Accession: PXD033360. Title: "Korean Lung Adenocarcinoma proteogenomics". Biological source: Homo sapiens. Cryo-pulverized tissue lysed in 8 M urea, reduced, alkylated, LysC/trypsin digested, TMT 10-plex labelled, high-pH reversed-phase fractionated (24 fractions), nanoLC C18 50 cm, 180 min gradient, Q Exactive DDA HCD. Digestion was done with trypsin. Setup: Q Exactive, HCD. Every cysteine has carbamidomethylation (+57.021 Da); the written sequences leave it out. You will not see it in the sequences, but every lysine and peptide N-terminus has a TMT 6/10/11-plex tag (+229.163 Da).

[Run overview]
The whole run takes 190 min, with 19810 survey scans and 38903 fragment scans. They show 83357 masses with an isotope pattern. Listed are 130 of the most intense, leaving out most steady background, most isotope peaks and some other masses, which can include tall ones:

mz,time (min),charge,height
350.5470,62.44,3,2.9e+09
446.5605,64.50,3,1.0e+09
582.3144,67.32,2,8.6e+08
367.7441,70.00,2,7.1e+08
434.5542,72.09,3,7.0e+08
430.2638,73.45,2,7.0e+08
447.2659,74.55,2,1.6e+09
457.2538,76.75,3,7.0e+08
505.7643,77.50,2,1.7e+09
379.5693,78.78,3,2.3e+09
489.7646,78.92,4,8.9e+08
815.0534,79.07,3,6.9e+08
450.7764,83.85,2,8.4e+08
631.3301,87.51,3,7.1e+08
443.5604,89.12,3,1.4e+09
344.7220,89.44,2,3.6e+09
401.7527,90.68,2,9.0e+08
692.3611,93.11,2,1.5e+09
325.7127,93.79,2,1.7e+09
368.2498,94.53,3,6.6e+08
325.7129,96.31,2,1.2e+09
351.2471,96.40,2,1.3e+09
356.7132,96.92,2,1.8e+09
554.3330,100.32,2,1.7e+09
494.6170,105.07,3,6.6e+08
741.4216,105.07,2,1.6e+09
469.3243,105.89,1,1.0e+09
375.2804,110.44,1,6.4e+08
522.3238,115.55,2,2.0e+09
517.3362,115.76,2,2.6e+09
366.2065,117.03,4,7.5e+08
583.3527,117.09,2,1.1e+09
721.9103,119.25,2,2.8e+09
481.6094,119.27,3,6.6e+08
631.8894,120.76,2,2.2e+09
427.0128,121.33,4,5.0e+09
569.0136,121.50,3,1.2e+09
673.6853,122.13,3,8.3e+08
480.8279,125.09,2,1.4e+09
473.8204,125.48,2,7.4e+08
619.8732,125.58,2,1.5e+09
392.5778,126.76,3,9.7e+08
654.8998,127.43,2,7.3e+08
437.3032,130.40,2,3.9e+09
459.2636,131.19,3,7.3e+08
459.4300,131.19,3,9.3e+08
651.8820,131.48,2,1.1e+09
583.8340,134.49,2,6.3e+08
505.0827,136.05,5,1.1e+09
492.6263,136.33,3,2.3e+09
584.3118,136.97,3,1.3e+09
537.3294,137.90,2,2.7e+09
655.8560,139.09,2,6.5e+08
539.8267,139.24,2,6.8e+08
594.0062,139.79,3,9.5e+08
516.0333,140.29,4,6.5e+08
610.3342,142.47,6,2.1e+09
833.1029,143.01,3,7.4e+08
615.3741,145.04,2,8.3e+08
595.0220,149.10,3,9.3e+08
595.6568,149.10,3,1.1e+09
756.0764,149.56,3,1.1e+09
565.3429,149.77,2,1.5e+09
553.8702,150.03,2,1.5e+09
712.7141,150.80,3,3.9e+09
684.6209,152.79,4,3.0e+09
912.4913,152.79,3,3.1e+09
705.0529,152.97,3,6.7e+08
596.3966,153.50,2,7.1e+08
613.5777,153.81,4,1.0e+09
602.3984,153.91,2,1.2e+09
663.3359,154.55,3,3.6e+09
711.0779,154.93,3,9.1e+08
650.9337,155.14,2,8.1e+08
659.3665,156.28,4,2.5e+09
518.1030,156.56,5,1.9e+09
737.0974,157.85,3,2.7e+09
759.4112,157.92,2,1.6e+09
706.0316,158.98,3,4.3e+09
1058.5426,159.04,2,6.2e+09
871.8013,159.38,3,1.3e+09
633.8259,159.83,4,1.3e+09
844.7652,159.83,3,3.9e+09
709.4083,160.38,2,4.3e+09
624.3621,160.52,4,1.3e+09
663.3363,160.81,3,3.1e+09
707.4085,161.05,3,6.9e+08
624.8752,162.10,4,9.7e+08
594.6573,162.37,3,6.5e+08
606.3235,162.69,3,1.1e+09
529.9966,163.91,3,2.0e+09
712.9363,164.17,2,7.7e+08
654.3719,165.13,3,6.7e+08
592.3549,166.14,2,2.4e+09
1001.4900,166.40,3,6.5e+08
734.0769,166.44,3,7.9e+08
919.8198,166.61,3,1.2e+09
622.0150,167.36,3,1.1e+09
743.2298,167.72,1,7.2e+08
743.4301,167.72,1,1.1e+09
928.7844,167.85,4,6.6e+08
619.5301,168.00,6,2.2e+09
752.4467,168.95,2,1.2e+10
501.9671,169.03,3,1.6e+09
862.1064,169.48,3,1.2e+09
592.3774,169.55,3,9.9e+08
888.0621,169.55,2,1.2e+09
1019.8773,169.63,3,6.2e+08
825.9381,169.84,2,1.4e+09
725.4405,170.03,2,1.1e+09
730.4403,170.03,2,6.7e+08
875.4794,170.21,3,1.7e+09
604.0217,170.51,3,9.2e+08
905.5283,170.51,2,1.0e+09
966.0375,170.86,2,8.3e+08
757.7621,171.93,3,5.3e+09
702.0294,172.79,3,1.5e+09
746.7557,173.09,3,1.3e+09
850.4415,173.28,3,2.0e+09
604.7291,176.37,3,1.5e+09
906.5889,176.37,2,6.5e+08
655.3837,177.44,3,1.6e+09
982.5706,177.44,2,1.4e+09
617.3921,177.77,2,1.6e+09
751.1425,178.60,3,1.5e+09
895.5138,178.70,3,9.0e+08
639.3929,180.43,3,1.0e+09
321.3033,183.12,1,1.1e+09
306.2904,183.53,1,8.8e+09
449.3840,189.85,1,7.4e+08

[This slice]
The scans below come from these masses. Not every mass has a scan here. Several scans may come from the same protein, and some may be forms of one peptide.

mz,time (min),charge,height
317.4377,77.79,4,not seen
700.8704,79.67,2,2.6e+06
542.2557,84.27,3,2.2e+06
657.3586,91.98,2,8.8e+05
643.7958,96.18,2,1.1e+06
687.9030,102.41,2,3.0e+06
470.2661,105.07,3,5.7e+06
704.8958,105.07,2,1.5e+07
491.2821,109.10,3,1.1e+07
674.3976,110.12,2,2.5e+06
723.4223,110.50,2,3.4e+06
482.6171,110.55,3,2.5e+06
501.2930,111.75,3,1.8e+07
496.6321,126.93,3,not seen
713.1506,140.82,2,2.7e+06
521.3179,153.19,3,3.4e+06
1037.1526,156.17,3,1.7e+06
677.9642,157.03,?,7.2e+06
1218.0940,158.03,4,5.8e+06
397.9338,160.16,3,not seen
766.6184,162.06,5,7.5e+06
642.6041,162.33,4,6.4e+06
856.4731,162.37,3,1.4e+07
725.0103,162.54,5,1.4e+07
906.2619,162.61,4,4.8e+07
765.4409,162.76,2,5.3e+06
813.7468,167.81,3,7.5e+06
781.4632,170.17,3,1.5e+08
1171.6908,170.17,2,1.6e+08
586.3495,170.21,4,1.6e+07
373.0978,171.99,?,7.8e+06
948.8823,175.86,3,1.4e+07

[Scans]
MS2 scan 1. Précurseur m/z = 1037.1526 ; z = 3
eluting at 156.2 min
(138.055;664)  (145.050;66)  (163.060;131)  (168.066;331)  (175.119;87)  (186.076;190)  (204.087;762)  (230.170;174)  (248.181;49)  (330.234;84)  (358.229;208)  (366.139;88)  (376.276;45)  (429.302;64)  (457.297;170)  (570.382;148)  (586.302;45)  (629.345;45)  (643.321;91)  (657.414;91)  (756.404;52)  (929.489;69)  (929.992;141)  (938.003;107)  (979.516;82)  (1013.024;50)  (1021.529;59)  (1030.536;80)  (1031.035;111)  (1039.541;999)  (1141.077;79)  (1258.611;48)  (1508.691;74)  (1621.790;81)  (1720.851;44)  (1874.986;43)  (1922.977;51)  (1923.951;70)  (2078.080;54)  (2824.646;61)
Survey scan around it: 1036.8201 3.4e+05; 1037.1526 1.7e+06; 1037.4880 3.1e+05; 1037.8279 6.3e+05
Assignment: unknown

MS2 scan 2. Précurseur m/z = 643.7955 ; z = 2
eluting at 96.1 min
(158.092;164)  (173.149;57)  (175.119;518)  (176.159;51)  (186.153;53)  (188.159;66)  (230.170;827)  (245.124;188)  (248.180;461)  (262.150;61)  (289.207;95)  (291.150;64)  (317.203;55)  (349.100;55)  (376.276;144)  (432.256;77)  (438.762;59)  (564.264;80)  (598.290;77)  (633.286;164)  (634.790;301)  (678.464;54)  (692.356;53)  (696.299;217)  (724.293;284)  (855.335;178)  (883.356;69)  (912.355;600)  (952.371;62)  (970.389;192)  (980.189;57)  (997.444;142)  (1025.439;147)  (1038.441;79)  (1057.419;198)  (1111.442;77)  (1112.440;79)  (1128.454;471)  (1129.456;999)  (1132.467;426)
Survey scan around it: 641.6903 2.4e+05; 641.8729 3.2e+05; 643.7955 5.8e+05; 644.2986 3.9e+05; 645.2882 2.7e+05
Assignment: SSCCMGLSR
Reliability: 0.99
From: Unconventional myosin-XVIIIa (MYO18A, Q92614)
Annotation: 230.17 is whole tag | 912.36 is b6 | 175.12 is y1 | 634.79 is parent-H2O^2+ | 724.29 is b4 | 696.30 is a4 | 970.39 is y8 | 245.12 is y2-NH3 | 855.34 is b5 | 158.09 is y1-NH3 | 1025.44 is b7 | 997.44 is a7 | 289.21 is a1 | 564.26 is b3 | 432.26 is y4 | 883.36 is y7 | 952.37 is y8-H2O | 262.15 is y2 | 349.10 is internal CMG | 317.20 is b1

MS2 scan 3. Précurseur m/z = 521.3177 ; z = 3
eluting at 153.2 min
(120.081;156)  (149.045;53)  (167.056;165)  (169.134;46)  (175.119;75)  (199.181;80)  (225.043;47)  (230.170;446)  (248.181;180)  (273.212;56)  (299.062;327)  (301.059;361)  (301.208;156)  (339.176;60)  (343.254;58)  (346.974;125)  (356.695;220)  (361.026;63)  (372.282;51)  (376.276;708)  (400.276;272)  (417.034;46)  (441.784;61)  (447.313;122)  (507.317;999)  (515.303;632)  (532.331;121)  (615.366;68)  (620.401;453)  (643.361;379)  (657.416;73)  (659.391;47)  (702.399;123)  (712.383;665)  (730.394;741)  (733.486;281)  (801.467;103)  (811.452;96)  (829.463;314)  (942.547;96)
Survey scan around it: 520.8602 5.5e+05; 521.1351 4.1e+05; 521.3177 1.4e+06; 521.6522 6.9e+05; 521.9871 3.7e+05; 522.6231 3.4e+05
Assignment: AVDQSVLLMK
Reliability: 0.99
From: Alpha-2-macroglobulin (A2M, P01023) (or a close relative)
Annotation: 507.32 is y2 | 730.39 is b5 | 376.28 is y1 | 712.38 is b5-H2O | 515.30 is b3 | 620.40 is y3 | 230.17 is whole tag | 643.36 is b4 | 829.46 is b6 | 733.49 is y4 | 400.28 is b2 | 301.21 is b1 | 702.40 is a5 | 801.47 is a6 | 811.45 is b6-H2O | 942.55 is b7 | 615.37 is a4 | 273.21 is a1 | 372.28 is a2

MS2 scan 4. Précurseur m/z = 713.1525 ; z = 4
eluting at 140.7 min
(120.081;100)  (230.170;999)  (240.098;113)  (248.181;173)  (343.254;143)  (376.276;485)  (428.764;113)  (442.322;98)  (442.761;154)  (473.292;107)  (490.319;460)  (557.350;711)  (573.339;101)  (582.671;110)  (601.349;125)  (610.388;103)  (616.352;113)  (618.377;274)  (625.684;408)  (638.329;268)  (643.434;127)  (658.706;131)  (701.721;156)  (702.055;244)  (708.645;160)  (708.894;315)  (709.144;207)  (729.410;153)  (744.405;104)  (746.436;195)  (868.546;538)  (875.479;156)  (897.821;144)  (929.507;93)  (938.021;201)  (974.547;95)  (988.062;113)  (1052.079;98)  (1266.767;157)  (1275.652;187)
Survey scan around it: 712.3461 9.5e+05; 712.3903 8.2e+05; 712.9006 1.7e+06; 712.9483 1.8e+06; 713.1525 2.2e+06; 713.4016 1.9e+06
Assignment: RLQQEFEDKLEVEQQNK via the M+1 peak
Reliability: 0.99
From: Unconventional myosin-XVIIIa (MYO18A, Q92614)
Annotation: 230.17 is whole tag | 376.28 is y1 | 490.32 is y2 | 625.68 is b11^3+ | 708.89 is parent-NH3^4+ isotope | 618.38 is y3 | 638.33 is b8^2+ | 702.06 is b13^3+ isotope | 709.14 is parent-NH3^4+ 2nd isotope | 938.02 is b11^2+ | 746.44 is y4 | 1275.65 is b8 | 708.65 is parent-NH3^4+ | 701.72 is b13^3+ | 875.48 is y5 | 442.76 is b5^2+ | 729.41 is y4-NH3 | 658.71 is b12^3+ | 601.35 is y3-NH3 | 582.67 is b10^3+ | 473.29 is y2-NH3 | 744.41 is b14^3+ | 610.39 is b3-NH3 | 120.08 is imm F | 1052.08 is b13^2+ | 974.55 is y6 | 929.51 is b11-NH3^2+

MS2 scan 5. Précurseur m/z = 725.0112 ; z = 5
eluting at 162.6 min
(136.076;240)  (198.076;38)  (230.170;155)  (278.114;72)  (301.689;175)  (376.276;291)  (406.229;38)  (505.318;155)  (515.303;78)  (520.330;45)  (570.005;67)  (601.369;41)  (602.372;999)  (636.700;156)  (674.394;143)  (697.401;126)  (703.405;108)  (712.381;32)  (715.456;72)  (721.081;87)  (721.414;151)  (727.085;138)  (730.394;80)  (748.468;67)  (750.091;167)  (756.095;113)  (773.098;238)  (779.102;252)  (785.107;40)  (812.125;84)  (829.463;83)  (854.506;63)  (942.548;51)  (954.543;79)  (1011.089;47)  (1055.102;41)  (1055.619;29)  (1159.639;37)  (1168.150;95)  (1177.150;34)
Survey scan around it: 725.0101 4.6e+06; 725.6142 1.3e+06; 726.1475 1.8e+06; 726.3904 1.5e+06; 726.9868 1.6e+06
Compared with scan 3, this peptide measures about 2059.09 Da heavier. Recurring here: that scan's b3, b5, b6, b7 and y1.
Assignment: AVDQSVLLM[Oxidation]KPDAELSASSVYNLLPEK
Reliability: 0.90
From: Alpha-2-macroglobulin (A2M, P01023)
Annotation: 602.37 is y3 | 376.28 is y1 | 136.08 is imm Y | 301.69 is y3^2+ | 230.17 is whole tag | 505.32 is y2 | 829.46 is b6 | 730.39 is b5 | 515.30 is b3 | 278.11 is internal YN | 715.46 is y4 | 942.55 is b7 | 712.38 is b5-H2O

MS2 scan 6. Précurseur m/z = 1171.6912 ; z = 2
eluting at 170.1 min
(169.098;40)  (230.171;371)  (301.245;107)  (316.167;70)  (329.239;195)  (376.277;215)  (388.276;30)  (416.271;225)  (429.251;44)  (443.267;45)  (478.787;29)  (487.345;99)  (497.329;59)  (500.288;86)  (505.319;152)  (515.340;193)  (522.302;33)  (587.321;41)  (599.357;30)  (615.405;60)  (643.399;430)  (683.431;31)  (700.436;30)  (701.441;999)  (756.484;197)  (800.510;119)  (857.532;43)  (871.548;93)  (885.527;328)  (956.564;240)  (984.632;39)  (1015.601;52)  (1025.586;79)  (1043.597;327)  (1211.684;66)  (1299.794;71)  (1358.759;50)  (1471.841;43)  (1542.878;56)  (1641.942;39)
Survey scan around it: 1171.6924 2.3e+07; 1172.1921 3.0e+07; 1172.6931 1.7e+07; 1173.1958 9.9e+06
Assignment: VSVQLEASPAFLAVPVEK
Reliability: 0.99
From: Alpha-2-macroglobulin (A2M, P01023)
Annotation: 701.44 is y4 | 643.40 is b4 | 230.17 is whole tag | 885.53 is b6 | 1043.60 is b8 | 956.56 is b7 | 416.27 is b2 | 376.28 is y1 | 756.48 is b5 | 329.24 is b1 | 515.34 is b3 | 505.32 is y2 | 800.51 is y5 | 301.25 is a1 | 487.35 is a3 | 871.55 is y6 | 500.29 is internal PAFLA | 1025.59 is b8-H2O | 1299.79 is y10 | 316.17 is internal PAF | 1211.68 is b10 | 615.41 is a4 | 497.33 is b3-H2O | 1542.88 is b13 | 1015.60 is a8 | 1358.76 is b11 | 429.25 is internal PAFL | 1471.84 is b12 | 857.53 is a6 | 169.10 is internal PA | 1641.94 is b14 | 984.63 is y7 | 683.43 is y4-H2O | 599.36 is internal PAFLAV | 388.28 is a2

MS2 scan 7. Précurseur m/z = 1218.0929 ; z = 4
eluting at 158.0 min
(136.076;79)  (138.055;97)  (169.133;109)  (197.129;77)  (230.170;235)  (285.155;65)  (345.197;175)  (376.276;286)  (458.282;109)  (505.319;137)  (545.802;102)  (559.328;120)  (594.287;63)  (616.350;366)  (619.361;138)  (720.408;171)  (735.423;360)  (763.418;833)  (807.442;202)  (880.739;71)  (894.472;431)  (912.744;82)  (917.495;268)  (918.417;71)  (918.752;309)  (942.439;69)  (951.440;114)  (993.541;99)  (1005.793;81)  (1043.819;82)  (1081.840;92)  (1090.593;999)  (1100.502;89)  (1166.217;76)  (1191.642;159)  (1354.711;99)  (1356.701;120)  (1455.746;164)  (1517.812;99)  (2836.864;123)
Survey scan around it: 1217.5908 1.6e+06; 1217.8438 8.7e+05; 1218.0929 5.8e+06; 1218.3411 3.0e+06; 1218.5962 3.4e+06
Assignment: DLTGFPGPLNDQDNEDCINRHNVYIN[Deamidated]GITYTPVSSTNEK via the M+2 peak
Reliability: 0.50
Other possibilities: DLTGFPGPLNDQDNEDCINRHN[Deamidated]VYINGITYTPVSSTNEK via the M+2 peak [0.10]; DLTGFPGPLNDQDN[Deamidated]EDCINRHNVYINGITYTPVSSTNEK via the M+2 peak [0.10]; DLTGFPGPLNDQDNEDCIN[Deamidated]RHNVYINGITYTPVSSTNEK via the M+2 peak [0.10]
From: Alpha-2-macroglobulin (A2M, P01023)
Annotation (top candidate): 1090.59 is y8 | 763.42 is b5 | 894.47 is y6 | 616.35 is b4 | 735.42 is a5 | 376.28 is y1 | 917.50 is b7 | 230.17 is whole tag | 807.44 is y5 | 345.20 is b1 | 720.41 is y4 | 1455.75 is y11 | 1191.64 is y9 | 619.36 is y3 | 505.32 is y2 | 559.33 is b3 | 1356.70 is b11 | 169.13 is internal PV-CO | 458.28 is b2 | 545.80 is y8^2+ | 993.54 is y7 | 1354.71 is y10 | 1100.50 is b27^3+ | 136.08 is imm Y | 197.13 is internal PV | 594.29 is internal PGPLND

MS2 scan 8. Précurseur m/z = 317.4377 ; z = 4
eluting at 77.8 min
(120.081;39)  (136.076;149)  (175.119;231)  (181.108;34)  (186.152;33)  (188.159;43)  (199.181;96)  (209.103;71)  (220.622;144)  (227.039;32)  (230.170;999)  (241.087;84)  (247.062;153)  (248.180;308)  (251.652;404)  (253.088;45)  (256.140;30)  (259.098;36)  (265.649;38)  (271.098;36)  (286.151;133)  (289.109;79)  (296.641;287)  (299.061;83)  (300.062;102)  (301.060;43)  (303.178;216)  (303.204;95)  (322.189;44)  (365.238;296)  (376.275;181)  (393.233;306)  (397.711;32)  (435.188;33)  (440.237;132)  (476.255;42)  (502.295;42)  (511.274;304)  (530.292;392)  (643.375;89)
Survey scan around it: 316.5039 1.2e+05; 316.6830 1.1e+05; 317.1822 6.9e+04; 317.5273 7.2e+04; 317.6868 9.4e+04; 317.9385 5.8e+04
Assignment: YHLIAHQR
Reliability: 0.99
From: Zinc finger protein 552 (ZNF552, Q9H707)
Annotation: 230.17 is whole tag | 530.29 is b2 | 393.23 is b1 | 511.27 is y4 | 365.24 is a1 | 175.12 is y1 | 303.18 is y2 | 136.08 is imm Y | 220.62 is y3^2+ | 286.15 is y2-NH3 | 440.24 is y3 | 643.38 is b3 | 209.10 is internal AH | 322.19 is b3^2+ | 502.30 is a2 | 265.65 is b2^2+ | 181.11 is internal AH-CO | 256.14 is y4^2+

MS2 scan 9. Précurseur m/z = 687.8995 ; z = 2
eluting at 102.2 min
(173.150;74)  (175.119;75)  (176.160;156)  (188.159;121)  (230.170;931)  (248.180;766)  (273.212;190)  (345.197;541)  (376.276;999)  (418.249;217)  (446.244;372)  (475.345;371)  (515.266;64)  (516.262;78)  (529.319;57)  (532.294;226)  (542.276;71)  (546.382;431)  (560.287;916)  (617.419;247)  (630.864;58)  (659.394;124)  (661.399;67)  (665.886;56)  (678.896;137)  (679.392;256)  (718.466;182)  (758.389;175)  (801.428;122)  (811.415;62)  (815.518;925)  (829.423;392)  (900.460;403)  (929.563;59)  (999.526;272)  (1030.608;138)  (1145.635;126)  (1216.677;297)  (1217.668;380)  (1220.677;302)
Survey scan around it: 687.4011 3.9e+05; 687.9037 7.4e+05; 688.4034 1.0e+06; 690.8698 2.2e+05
Assignment: DTNPTAAVK
Reliability: 0.90
From: Hexokinase HKDC1 (HKDC1, Q2TB90)
Annotation: 376.28 is y1 | 230.17 is whole tag | 815.52 is y6 | 560.29 is b3 | 345.20 is b1 | 546.38 is y3 | 900.46 is b7 | 829.42 is b6 | 446.24 is b2 | 475.35 is y2 | 999.53 is b8 | 679.39 is parent-NH3^2+ | 617.42 is y4 | 532.29 is a3 | 418.25 is a2 | 718.47 is y5 | 758.39 is b5 | 1030.61 is y8 | 678.90 is parent-H2O^2+ | 801.43 is a6 | 542.28 is b3-H2O | 811.42 is b6-H2O | 929.56 is y7

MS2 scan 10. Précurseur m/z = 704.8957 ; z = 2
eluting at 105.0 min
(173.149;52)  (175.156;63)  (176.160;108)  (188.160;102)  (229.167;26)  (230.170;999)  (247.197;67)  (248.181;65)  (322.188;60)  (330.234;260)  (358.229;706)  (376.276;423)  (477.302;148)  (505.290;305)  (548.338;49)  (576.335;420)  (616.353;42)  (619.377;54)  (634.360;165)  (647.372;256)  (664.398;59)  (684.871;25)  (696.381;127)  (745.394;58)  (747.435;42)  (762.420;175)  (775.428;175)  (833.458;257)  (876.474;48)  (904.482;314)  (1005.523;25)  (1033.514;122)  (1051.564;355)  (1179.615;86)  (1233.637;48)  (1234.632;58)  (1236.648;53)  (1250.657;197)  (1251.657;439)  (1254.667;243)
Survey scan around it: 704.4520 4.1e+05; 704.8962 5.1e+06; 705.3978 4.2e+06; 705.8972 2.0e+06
Assignment: QFAAQEEK
Reliability: 0.99
From: STE20-like serine/threonine-protein kinase (SLK, Q9H2G2)
Annotation: 230.17 is whole tag | 358.23 is b1 | 376.28 is y1 | 576.34 is b3 | 1051.56 is y7 | 330.23 is a1 | 833.46 is y5 | 647.37 is b4 | 775.43 is b5 | 762.42 is y4 | 634.36 is y3 | 477.30 is a2 | 696.38 is parent-NH3^2+ | 1033.51 is b7 | 745.39 is y4-NH3 | 619.38 is a4 | 548.34 is a3 | 747.44 is a5 | 616.35 is y3-H2O | 1005.52 is a7

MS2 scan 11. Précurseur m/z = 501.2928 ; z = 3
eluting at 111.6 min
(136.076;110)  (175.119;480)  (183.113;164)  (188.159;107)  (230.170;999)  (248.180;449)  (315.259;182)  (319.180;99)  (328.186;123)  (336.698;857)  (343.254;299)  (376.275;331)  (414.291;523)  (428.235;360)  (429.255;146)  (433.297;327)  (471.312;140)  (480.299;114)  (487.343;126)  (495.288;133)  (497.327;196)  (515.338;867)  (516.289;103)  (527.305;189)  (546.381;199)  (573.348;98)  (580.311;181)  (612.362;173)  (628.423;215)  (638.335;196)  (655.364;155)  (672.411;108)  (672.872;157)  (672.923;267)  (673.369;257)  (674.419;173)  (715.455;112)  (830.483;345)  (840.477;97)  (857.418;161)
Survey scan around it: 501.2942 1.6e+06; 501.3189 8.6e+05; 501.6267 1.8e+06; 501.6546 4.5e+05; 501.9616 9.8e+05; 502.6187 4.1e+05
Assignment: LATLSDQVNRR
Reliability: 0.99
From: Unconventional myosin-XVIIIa (MYO18A, Q92614)
Annotation: 230.17 is whole tag | 515.34 is b3 | 336.70 is y5^2+ | 414.29 is b2 | 175.12 is y1 | 428.24 is y3-NH3 | 830.48 is b6 | 343.25 is b1 | 628.42 is b4 | 497.33 is b3-H2O | 527.31 is y4-NH3 | 315.26 is a1 | 580.31 is y10^2+ | 857.42 is y7-NH3 | 655.36 is y5-NH3 | 495.29 is parent-H2O^3+ | 487.34 is a3 | 328.19 is y5-NH3^2+ | 715.46 is b5

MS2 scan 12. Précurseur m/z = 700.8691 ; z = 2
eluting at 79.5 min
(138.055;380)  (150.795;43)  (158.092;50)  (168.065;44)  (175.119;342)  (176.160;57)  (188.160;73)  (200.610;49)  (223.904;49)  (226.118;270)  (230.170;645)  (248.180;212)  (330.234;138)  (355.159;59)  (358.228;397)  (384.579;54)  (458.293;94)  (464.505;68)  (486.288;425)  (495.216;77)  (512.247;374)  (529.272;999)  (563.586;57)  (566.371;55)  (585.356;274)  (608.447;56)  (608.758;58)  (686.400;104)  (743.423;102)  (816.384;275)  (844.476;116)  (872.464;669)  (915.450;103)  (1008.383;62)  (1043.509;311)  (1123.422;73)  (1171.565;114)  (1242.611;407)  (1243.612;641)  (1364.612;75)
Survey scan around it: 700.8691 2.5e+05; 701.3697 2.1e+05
Assignment: QQVTGEPQER
Reliability: 0.99
From: Alpha-hemoglobin-stabilizing protein (AHSP, Q9NZD4)
Annotation: 529.27 is y4 | 872.46 is b6 | 230.17 is whole tag | 486.29 is b2 | 358.23 is b1 | 512.25 is y4-NH3 | 175.12 is y1 | 1043.51 is y9 | 816.38 is y7 | 585.36 is b3 | 226.12 is internal PQ | 330.23 is a1 | 844.48 is a6 | 686.40 is b4 | 915.45 is y8 | 743.42 is b5 | 458.29 is a2 | 355.16 is internal EPQ | 158.09 is y1-NH3

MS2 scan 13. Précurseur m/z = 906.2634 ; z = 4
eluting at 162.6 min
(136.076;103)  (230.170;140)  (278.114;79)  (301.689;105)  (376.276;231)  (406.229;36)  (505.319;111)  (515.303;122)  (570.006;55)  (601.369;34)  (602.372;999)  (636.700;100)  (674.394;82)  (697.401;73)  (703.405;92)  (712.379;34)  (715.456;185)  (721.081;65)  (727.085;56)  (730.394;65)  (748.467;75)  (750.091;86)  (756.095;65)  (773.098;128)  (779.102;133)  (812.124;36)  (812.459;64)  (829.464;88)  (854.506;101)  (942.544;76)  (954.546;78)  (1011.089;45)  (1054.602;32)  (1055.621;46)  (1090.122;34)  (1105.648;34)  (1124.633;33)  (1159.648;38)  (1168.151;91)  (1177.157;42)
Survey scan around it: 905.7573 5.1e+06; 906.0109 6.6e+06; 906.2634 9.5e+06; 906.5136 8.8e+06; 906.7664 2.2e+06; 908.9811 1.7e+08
Assignment: AVDQSVLLM[Oxidation]KPDAELSASSVYNLLPEK via the M+1 peak
Reliability: 0.80
Other possibilities: AVDQSVLLMKP[Oxidation]DAELSASSVYNLLPEK via the M+1 peak [0.10]
The site of the modification is ambiguous.
From: Alpha-2-macroglobulin (A2M, P01023)
Annotation (top candidate): 602.37 is y3 | 376.28 is y1 | 715.46 is y4 | 230.17 is whole tag | 515.30 is b3 | 505.32 is y2 | 301.69 is y3^2+ | 136.08 is imm Y | 829.46 is b6 | 278.11 is internal YN | 942.54 is b7 | 730.39 is b5 | 1055.62 is b8 | 712.38 is b5-H2O | 1105.65 is y7

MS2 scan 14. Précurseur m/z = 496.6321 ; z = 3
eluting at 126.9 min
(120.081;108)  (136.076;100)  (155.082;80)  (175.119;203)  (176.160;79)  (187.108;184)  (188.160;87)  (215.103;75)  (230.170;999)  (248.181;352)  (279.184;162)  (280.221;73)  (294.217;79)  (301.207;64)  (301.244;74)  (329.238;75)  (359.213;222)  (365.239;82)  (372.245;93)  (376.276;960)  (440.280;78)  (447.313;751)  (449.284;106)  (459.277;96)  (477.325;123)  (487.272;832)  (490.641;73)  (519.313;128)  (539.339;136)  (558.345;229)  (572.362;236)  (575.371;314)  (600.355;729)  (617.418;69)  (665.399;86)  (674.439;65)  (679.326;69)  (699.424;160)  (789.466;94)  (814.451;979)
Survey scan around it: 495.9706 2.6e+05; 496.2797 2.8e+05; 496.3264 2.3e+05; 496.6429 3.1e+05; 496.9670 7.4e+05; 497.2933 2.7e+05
Assignment: EQLVDVQAK
Reliability: 0.99
From: Hexokinase HKDC1 (HKDC1, Q2TB90)
Annotation: 230.17 is whole tag | 814.45 is b5 | 376.28 is y1 | 487.27 is b2 | 447.31 is y2 | 600.36 is b3 | 575.37 is y3 | 572.36 is a3 | 558.35 is y3-NH3 | 359.21 is b1 | 187.11 is internal VD-CO | 699.42 is b4 | 459.28 is a2 | 789.47 is y5 | 215.10 is internal VD | 674.44 is y4

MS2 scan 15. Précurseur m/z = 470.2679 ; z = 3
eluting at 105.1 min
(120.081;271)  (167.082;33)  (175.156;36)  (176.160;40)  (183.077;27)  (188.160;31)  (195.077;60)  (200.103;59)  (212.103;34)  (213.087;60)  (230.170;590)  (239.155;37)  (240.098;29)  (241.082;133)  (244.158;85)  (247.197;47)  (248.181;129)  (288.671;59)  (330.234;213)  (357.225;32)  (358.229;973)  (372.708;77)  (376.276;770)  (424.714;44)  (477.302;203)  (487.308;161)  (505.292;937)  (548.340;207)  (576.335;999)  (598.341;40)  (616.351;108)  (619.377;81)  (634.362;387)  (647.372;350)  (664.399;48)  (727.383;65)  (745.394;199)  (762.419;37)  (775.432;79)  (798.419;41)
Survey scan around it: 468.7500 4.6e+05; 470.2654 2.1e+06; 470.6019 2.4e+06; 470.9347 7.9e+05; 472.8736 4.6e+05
Same neutral mass as scan 10, in a different charge state and at about the same time. The peaks in common include scan 10's b1, b3, b4, b5, y1, y3 and y4.
Assignment: QFAAQEEK
Reliability: 0.99
From: STE20-like serine/threonine-protein kinase (SLK, Q9H2G2)
Annotation: 576.34 is b3 | 358.23 is b1 | 376.28 is y1 | 230.17 is whole tag | 634.36 is y3 | 647.37 is b4 | 120.08 is imm F | 330.23 is a1 | 548.34 is a3 | 477.30 is a2 | 745.39 is y4-NH3 | 487.31 is y2-H2O | 616.35 is y3-H2O | 244.16 is y2-H2O^2+ | 619.38 is a4 | 775.43 is b5 | 372.71 is y4-H2O^2+ | 200.10 is internal AQ | 762.42 is y4

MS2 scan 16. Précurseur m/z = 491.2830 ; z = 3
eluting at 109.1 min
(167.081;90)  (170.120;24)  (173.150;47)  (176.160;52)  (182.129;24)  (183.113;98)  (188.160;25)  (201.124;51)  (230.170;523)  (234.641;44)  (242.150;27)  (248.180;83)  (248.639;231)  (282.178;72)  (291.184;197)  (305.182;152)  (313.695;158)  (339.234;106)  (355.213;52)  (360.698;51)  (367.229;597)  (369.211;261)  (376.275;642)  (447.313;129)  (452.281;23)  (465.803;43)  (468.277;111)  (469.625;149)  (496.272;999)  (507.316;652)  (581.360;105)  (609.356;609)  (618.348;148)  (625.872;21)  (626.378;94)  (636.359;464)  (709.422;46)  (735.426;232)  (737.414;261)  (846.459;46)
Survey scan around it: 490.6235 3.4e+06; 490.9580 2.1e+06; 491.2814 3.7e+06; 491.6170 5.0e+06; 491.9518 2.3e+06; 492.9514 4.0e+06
Assignment: HELQVEMK
Reliability: 0.99
From: Protein diaphanous homolog 1 (DIAPH1, O60610)
Annotation: 496.27 is b2 | 507.32 is y2 | 376.28 is y1 | 609.36 is b3 | 367.23 is b1 | 230.17 is whole tag | 636.36 is y3 | 369.21 is b4^2+ | 737.41 is b4 | 735.43 is y4 | 248.64 is b2^2+ | 305.18 is b3^2+ | 618.35 is y3-H2O | 468.28 is a2 | 339.23 is a1 | 581.36 is a3 | 360.70 is b4-NH3^2+ | 709.42 is a4 | 846.46 is y5-NH3 | 242.15 is internal LQ

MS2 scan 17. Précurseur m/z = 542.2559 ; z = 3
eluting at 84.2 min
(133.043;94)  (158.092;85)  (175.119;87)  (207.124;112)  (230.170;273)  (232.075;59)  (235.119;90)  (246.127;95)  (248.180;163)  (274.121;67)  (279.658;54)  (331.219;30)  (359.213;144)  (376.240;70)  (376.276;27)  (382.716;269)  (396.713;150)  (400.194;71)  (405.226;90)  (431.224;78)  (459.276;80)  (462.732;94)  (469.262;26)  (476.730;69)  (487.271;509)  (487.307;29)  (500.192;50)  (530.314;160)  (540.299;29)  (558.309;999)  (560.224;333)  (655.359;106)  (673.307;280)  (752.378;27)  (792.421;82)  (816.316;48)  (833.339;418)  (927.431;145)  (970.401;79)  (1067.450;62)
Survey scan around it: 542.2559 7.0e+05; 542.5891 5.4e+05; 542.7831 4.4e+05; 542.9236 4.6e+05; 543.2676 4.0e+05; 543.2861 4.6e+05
Assignment: EQAPHCICAN[Ammonia-loss]GR
Reliability: 0.70
From: Alpha-2-macroglobulin (A2M, P01023), if the peptide is right
Annotation: 558.31 is b3 | 487.27 is b2 | 833.34 is y7 | 560.22 is y5 | 673.31 is y6 | 230.17 is whole tag | 530.31 is a3 | 396.71 is b5^2+ | 359.21 is b1 | 207.12 is internal PH-CO | 655.36 is b4 | 246.13 is internal CI-CO | 133.04 is imm C(cam) | 235.12 is internal PH | 175.12 is y1 | 158.09 is y1-NH3 | 792.42 is b5 | 459.28 is a2 | 970.40 is y8 | 400.19 is y4 | 476.73 is b6^2+ | 274.12 is internal CI | 1067.45 is y9 | 232.08 is internal CA | 816.32 is y7-NH3 | 331.22 is a1 | 540.30 is b3-H2O | 469.26 is b2-H2O

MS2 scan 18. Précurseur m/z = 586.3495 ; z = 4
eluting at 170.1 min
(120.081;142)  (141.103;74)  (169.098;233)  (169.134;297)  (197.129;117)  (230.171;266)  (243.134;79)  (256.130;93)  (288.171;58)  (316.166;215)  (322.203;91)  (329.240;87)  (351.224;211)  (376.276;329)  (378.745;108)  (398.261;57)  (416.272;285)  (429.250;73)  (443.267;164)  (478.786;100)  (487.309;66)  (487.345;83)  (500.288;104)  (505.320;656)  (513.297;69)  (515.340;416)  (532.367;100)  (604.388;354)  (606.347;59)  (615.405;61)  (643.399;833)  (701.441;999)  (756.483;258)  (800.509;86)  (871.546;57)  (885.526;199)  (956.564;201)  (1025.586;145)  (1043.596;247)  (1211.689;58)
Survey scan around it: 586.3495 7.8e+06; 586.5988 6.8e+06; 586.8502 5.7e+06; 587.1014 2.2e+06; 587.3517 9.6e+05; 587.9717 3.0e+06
The same neutral mass as scan 6, in a different charge state and at about the same time. Shared peaks include that scan's b7, b8, b10, y1, y2, y4, y5 and y6.
Assignment: VSVQLEASPAFLAVPVEK
Reliability: 0.99
From: Alpha-2-macroglobulin (A2M, P01023)
Annotation: 701.44 is y4 | 643.40 is b4 | 505.32 is y2 | 515.34 is b3 | 604.39 is y3 | 376.28 is y1 | 169.13 is internal VP-CO | 416.27 is b2 | 230.17 is whole tag | 756.48 is b5 | 1043.60 is b8 | 169.10 is internal PA | 316.17 is internal PAF | 351.22 is y4^2+ | 956.56 is b7 | 885.53 is b6 | 1025.59 is b8-H2O | 120.08 is imm F | 197.13 is internal VP | 500.29 is internal PAFLA | 256.13 is internal ASP | 329.24 is b1 | 800.51 is y5 | 487.35 is a3 | 243.13 is internal LE | 141.10 is internal PA-CO | 429.25 is internal PAFL | 487.31 is y2-H2O | 615.41 is a4 | 1211.69 is b10 | 398.26 is b2-H2O | 871.55 is y6

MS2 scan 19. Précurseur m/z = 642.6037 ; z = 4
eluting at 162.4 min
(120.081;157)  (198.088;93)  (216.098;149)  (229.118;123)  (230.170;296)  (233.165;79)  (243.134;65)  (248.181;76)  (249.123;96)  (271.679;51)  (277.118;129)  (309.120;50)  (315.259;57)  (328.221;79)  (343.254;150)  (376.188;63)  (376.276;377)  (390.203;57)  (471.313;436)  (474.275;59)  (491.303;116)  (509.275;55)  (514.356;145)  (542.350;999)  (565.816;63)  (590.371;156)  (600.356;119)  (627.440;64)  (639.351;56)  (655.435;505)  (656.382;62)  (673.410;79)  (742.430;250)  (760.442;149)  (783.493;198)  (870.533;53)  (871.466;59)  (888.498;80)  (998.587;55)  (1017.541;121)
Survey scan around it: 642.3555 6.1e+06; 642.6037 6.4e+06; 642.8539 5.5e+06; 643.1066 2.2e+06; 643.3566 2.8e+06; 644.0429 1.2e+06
Assignment: LQALQSQVEFLEQSM[Oxidation]VDK
Reliability: 0.90
From: Unconventional myosin-XVIIIa (MYO18A, Q92614)
Annotation: 542.35 is b3 | 655.44 is b4 | 471.31 is b2 | 376.28 is y1 | 230.17 is whole tag | 783.49 is b5 | 120.08 is imm F | 590.37 is y3 | 343.25 is b1 | 216.10 is internal QS | 760.44 is y5-CH4SO | 514.36 is a3 | 277.12 is internal EF | 229.12 is internal VE | 1017.54 is y7-CH4SO | 491.30 is y2 | 249.12 is internal EF-CO | 198.09 is internal QS-H2O | 888.50 is y6-CH4SO | 673.41 is y4-CH4SO | 243.13 is internal LE | 627.44 is a4 | 376.19 is internal VEF | 474.28 is y2-NH3 | 390.20 is internal EFL | 315.26 is a1 | 998.59 is b7 | 870.53 is b6

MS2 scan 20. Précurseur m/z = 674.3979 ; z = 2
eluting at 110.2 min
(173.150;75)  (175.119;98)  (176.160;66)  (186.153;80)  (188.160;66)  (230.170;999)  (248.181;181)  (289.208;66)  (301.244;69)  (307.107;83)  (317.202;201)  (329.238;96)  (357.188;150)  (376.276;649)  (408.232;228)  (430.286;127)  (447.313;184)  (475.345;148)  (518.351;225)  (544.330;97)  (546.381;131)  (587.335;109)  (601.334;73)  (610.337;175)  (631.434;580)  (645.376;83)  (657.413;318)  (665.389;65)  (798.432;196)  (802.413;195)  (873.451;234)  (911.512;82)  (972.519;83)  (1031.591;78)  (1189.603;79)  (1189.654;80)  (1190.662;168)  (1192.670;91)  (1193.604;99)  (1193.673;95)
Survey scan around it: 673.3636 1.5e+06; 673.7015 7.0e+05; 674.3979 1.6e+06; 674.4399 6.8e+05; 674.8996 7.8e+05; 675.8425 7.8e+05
Assignment: SLNEEAVK
Reliability: 0.99
From: Alpha-2-macroglobulin (A2M, P01023)
Annotation: 230.17 is whole tag | 376.28 is y1 | 657.41 is y4-H2O | 873.45 is b6 | 317.20 is b1 | 802.41 is b5 | 475.35 is y2 | 546.38 is y3 | 430.29 is b2 | 544.33 is b3 | 972.52 is b7 | 1031.59 is y7 | 289.21 is a1 | 665.39 is parent-H2O^2+

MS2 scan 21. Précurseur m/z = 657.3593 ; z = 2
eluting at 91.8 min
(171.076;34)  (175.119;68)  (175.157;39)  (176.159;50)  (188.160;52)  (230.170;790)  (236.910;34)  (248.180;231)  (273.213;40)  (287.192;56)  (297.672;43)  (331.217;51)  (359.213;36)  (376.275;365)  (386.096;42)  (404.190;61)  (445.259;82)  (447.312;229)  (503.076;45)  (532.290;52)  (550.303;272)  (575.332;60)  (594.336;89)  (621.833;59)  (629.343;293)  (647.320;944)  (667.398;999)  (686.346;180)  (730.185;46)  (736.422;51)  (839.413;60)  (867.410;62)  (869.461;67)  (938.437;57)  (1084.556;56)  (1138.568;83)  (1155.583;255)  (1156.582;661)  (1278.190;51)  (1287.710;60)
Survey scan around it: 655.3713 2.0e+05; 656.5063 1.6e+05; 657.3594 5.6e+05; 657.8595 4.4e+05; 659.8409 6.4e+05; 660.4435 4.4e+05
Assignment: GGTSN[Deamidated]GYAK
Reliability: 0.99
From: Collagen alpha-1(XVII) chain (COL17A1, Q9UMD9)
Annotation: 667.40 is y4 | 647.32 is b5 | 230.17 is whole tag | 376.28 is y1 | 447.31 is y2 | 445.26 is b3 | 869.46 is y6 | 867.41 is b7 | 839.41 is a7 | 938.44 is b8 | 287.19 is b1 | 532.29 is b4

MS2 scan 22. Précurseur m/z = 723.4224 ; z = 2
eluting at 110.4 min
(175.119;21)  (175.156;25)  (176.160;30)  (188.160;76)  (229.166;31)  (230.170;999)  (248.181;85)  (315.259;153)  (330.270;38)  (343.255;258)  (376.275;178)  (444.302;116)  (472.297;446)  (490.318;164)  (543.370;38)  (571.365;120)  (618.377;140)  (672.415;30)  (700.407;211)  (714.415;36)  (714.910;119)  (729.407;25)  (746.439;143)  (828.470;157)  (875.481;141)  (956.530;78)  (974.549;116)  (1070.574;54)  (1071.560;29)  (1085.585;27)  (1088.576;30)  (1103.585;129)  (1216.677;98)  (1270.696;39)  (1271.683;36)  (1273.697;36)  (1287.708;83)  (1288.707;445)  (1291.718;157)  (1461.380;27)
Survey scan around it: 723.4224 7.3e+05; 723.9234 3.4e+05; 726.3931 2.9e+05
Assignment: LEVEQQNK
Reliability: 0.99
From: Unconventional myosin-XVIIIa (MYO18A, Q92614)
Annotation: 230.17 is whole tag | 472.30 is b2 | 343.26 is b1 | 700.41 is b4 | 376.28 is y1 | 490.32 is y2 | 828.47 is b5 | 315.26 is a1 | 746.44 is y4 | 875.48 is y5 | 618.38 is y3 | 1103.59 is y7 | 571.37 is b3 | 714.91 is parent-NH3^2+ | 974.55 is y6 | 444.30 is a2 | 956.53 is b6 | 1070.57 is b7 | 543.37 is a3 | 714.42 is parent-H2O^2+ | 672.42 is a4 | 1085.59 is y7-H2O | 729.41 is y4-NH3

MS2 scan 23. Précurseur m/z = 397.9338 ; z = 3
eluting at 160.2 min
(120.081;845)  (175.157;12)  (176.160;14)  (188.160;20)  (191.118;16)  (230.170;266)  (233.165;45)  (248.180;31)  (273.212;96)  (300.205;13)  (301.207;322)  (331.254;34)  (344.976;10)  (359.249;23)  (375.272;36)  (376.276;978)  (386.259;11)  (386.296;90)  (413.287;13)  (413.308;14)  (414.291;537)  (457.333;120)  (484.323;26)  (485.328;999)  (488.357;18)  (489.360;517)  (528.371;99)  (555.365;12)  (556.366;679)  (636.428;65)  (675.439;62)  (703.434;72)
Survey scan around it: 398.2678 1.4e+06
Assignment: ALAAFLK
Reliability: 0.99
From: Small ribosomal subunit protein eS19 (RPS19, P39019)
Annotation: 485.33 is b3 | 376.28 is y1 | 120.08 is imm F | 556.37 is b4 | 414.29 is b2 | 489.36 is y2 | 301.21 is b1 | 230.17 is whole tag | 457.33 is a3 | 528.37 is a4 | 273.21 is a1 | 386.30 is a2 | 703.43 is b5 | 636.43 is y3 | 675.44 is a5 | 359.25 is y1-NH3

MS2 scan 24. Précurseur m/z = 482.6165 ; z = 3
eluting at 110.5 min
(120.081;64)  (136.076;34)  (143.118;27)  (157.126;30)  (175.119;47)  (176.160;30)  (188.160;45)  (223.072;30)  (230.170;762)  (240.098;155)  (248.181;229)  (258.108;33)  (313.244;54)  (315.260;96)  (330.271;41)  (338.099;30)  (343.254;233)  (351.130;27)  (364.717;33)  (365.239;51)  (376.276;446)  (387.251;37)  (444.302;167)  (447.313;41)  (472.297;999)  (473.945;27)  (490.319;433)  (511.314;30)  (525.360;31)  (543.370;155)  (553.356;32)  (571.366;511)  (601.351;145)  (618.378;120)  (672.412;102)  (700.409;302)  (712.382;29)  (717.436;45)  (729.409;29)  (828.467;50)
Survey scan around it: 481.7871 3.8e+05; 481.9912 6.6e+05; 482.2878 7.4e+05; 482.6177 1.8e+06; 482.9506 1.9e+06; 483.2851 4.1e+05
The same neutral mass as scan 22, in a different charge state and at about the same time. Recurring here: that scan's b1, b2, b3, b4, b5, y1, y2 and y3.
Assignment: LEVEQQNK
Reliability: 0.99
From: Unconventional myosin-XVIIIa (MYO18A, Q92614)
Annotation: 472.30 is b2 | 230.17 is whole tag | 571.37 is b3 | 376.28 is y1 | 490.32 is y2 | 700.41 is b4 | 343.25 is b1 | 444.30 is a2 | 240.10 is internal EQ-H2O | 543.37 is a3 | 601.35 is y3-NH3 | 618.38 is y3 | 672.41 is a4 | 315.26 is a1 | 828.47 is b5 | 258.11 is internal EQ | 553.36 is b3-H2O | 729.41 is y4-NH3

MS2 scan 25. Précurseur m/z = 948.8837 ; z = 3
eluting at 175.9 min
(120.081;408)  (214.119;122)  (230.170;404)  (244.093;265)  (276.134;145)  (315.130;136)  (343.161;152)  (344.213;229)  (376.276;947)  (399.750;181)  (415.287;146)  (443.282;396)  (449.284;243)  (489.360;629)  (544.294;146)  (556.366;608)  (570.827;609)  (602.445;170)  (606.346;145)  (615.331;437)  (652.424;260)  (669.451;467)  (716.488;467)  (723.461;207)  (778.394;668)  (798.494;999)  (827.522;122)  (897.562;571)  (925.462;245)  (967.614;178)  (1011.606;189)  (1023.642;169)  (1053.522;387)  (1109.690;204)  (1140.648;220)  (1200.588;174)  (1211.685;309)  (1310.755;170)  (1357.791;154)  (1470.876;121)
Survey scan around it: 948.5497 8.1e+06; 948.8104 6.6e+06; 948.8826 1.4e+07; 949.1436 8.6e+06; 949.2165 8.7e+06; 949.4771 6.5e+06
Assignment: NVILEVNEAVLTESM[Oxidation]IQNLIK
Reliability: 0.90
From: Protein diaphanous homolog 1 (DIAPH1, O60610)
Annotation: 798.49 is b5 | 376.28 is y1 | 489.36 is y2 | 556.37 is b3 | 897.56 is b6 | 669.45 is b4 | 716.49 is y4 | 230.17 is whole tag | 443.28 is b2 | 1211.69 is b9 | 244.09 is internal NE | 652.42 is b4-NH3 | 344.21 is b1 | 1140.65 is b8 | 1011.61 is b7 | 602.45 is y3 | 1310.76 is b10 | 1357.79 is y10-CH4SO | 343.16 is internal EVN | 415.29 is a2 | 315.13 is internal NEA | 214.12 is internal VN | 827.52 is y5-NH3 | 1470.88 is y11-CH4SO
Likely co-fragmented peptide: ENAAYFQFFEEAQSTEAYLK [z=3] - 544.29 is b3 | 615.33 is b4 | 723.46 is y4 | 778.39 is b5 | 925.46 is b6 | 1053.52 is b7 | 1200.59 is b8

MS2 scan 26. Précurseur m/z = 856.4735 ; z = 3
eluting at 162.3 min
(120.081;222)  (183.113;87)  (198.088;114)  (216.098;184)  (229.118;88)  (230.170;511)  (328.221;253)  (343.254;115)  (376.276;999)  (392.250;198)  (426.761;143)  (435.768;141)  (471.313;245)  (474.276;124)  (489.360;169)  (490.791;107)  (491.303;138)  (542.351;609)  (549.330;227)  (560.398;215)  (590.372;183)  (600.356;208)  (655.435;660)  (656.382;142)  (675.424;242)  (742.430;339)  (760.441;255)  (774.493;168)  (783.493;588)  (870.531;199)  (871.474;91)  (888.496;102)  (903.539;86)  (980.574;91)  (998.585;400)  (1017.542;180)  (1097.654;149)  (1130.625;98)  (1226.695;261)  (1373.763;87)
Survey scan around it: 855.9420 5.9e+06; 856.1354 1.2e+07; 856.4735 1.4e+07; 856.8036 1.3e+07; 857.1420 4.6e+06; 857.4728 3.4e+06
Same neutral mass as scan 19, at another charge and at about the same time. The peaks in common include scan 19's b3, b4, b5, b6, b7, y1, y2 and y3.
Assignment: LQALQSQVEFLEQSM[Oxidation]VDK
Reliability: 0.90
From: Unconventional myosin-XVIIIa (MYO18A, Q92614)
Annotation: 376.28 is y1 | 655.44 is b4 | 542.35 is b3 | 783.49 is b5 | 230.17 is whole tag | 998.59 is b7 | 1226.70 is b9 | 760.44 is y5-CH4SO | 471.31 is b2 | 120.08 is imm F | 870.53 is b6 | 216.10 is internal QS | 590.37 is y3 | 1017.54 is y7-CH4SO | 1097.65 is b8 | 491.30 is y2 | 474.28 is y2-NH3 | 343.25 is b1 | 198.09 is internal QS-H2O | 888.50 is y6-CH4SO | 1130.63 is y8-CH4SO | 980.57 is b7-H2O | 229.12 is internal VE | 1373.76 is b10

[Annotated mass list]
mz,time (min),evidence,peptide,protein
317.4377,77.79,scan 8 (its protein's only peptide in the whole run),YHLIAHQR,ZNF552 (rests on one peptide)
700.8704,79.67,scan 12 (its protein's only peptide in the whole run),QQVTGEPQER,AHSP (rests on one peptide)
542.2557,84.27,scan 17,EQAPHCICAN[Ammonia-loss]GR (uncertain),"A2M, if the peptide is right"
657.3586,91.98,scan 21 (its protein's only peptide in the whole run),GGTSN[Deamidated]GYAK,COL17A1 (rests on one peptide)
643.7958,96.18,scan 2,SSCCMGLSR,MYO18A
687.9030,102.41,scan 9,DTNPTAAVK,HKDC1
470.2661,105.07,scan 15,QFAAQEEK,SLK
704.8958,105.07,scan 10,QFAAQEEK,SLK
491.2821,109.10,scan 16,HELQVEMK,DIAPH1
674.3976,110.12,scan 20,SLNEEAVK,A2M
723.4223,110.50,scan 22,LEVEQQNK,MYO18A
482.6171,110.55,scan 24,LEVEQQNK,MYO18A
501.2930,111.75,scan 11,LATLSDQVNRR,MYO18A
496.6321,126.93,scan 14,EQLVDVQAK,HKDC1
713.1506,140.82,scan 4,RLQQEFEDKLEVEQQNK via the M+1 peak,MYO18A
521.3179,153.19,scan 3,AVDQSVLLMK,A2M (or a close relative)
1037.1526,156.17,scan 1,no label,-
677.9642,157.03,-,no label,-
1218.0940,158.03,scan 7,DLTGFPGPLNDQDNEDCINRHNVYIN[Deamidated]GITYTPVSSTNEK via the M+2 peak (uncertain),A2M
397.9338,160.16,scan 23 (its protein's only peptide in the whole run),ALAAFLK,RPS19 (rests on one peptide)
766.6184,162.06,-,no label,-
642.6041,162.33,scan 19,LQALQSQVEFLEQSM[Oxidation]VDK,MYO18A
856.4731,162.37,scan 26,LQALQSQVEFLEQSM[Oxidation]VDK,MYO18A
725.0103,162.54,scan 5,AVDQSVLLM[Oxidation]KPDAELSASSVYNLLPEK,A2M
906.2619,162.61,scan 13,AVDQSVLLM[Oxidation]KPDAELSASSVYNLLPEK via the M+1 peak (site uncertain),A2M
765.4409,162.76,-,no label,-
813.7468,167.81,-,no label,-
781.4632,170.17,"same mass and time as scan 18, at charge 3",VSVQLEASPAFLAVPVEK,A2M
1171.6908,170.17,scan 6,VSVQLEASPAFLAVPVEK,A2M
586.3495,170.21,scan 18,VSVQLEASPAFLAVPVEK,A2M
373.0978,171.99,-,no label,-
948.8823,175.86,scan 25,NVILEVNEAVLTESM[Oxidation]IQNLIK,DIAPH1

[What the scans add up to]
- Scans 2, 4, 11, 19, 22, 24 and 26: 5 peptides of Unconventional myosin-XVIIIa (MYO18A, Q92614). These scans cover residues 1161-1169, 1388-1404, 1636-1646 and 1797-1814 of its 2054 residues.
- Scans 3, 5, 6, 7, 13, 18 and 20: 5 peptides of Alpha-2-macroglobulin (A2M, P01023). These scans cover residues 599-664, 824-841 and 1169-1176 of its 1474 residues. 1 of the peptides could also come from a close relative. Scan 17 may belong here too.
- Scans 9 and 14: 2 peptides of Hexokinase HKDC1 (HKDC1, Q2TB90). These scans cover residues 54-62 and 482-490 of its 917 residues.
- Scans 16 and 25: 2 peptides of Protein diaphanous homolog 1 (DIAPH1, O60610). These scans cover residues 496-503 and 876-896 of its 1272 residues.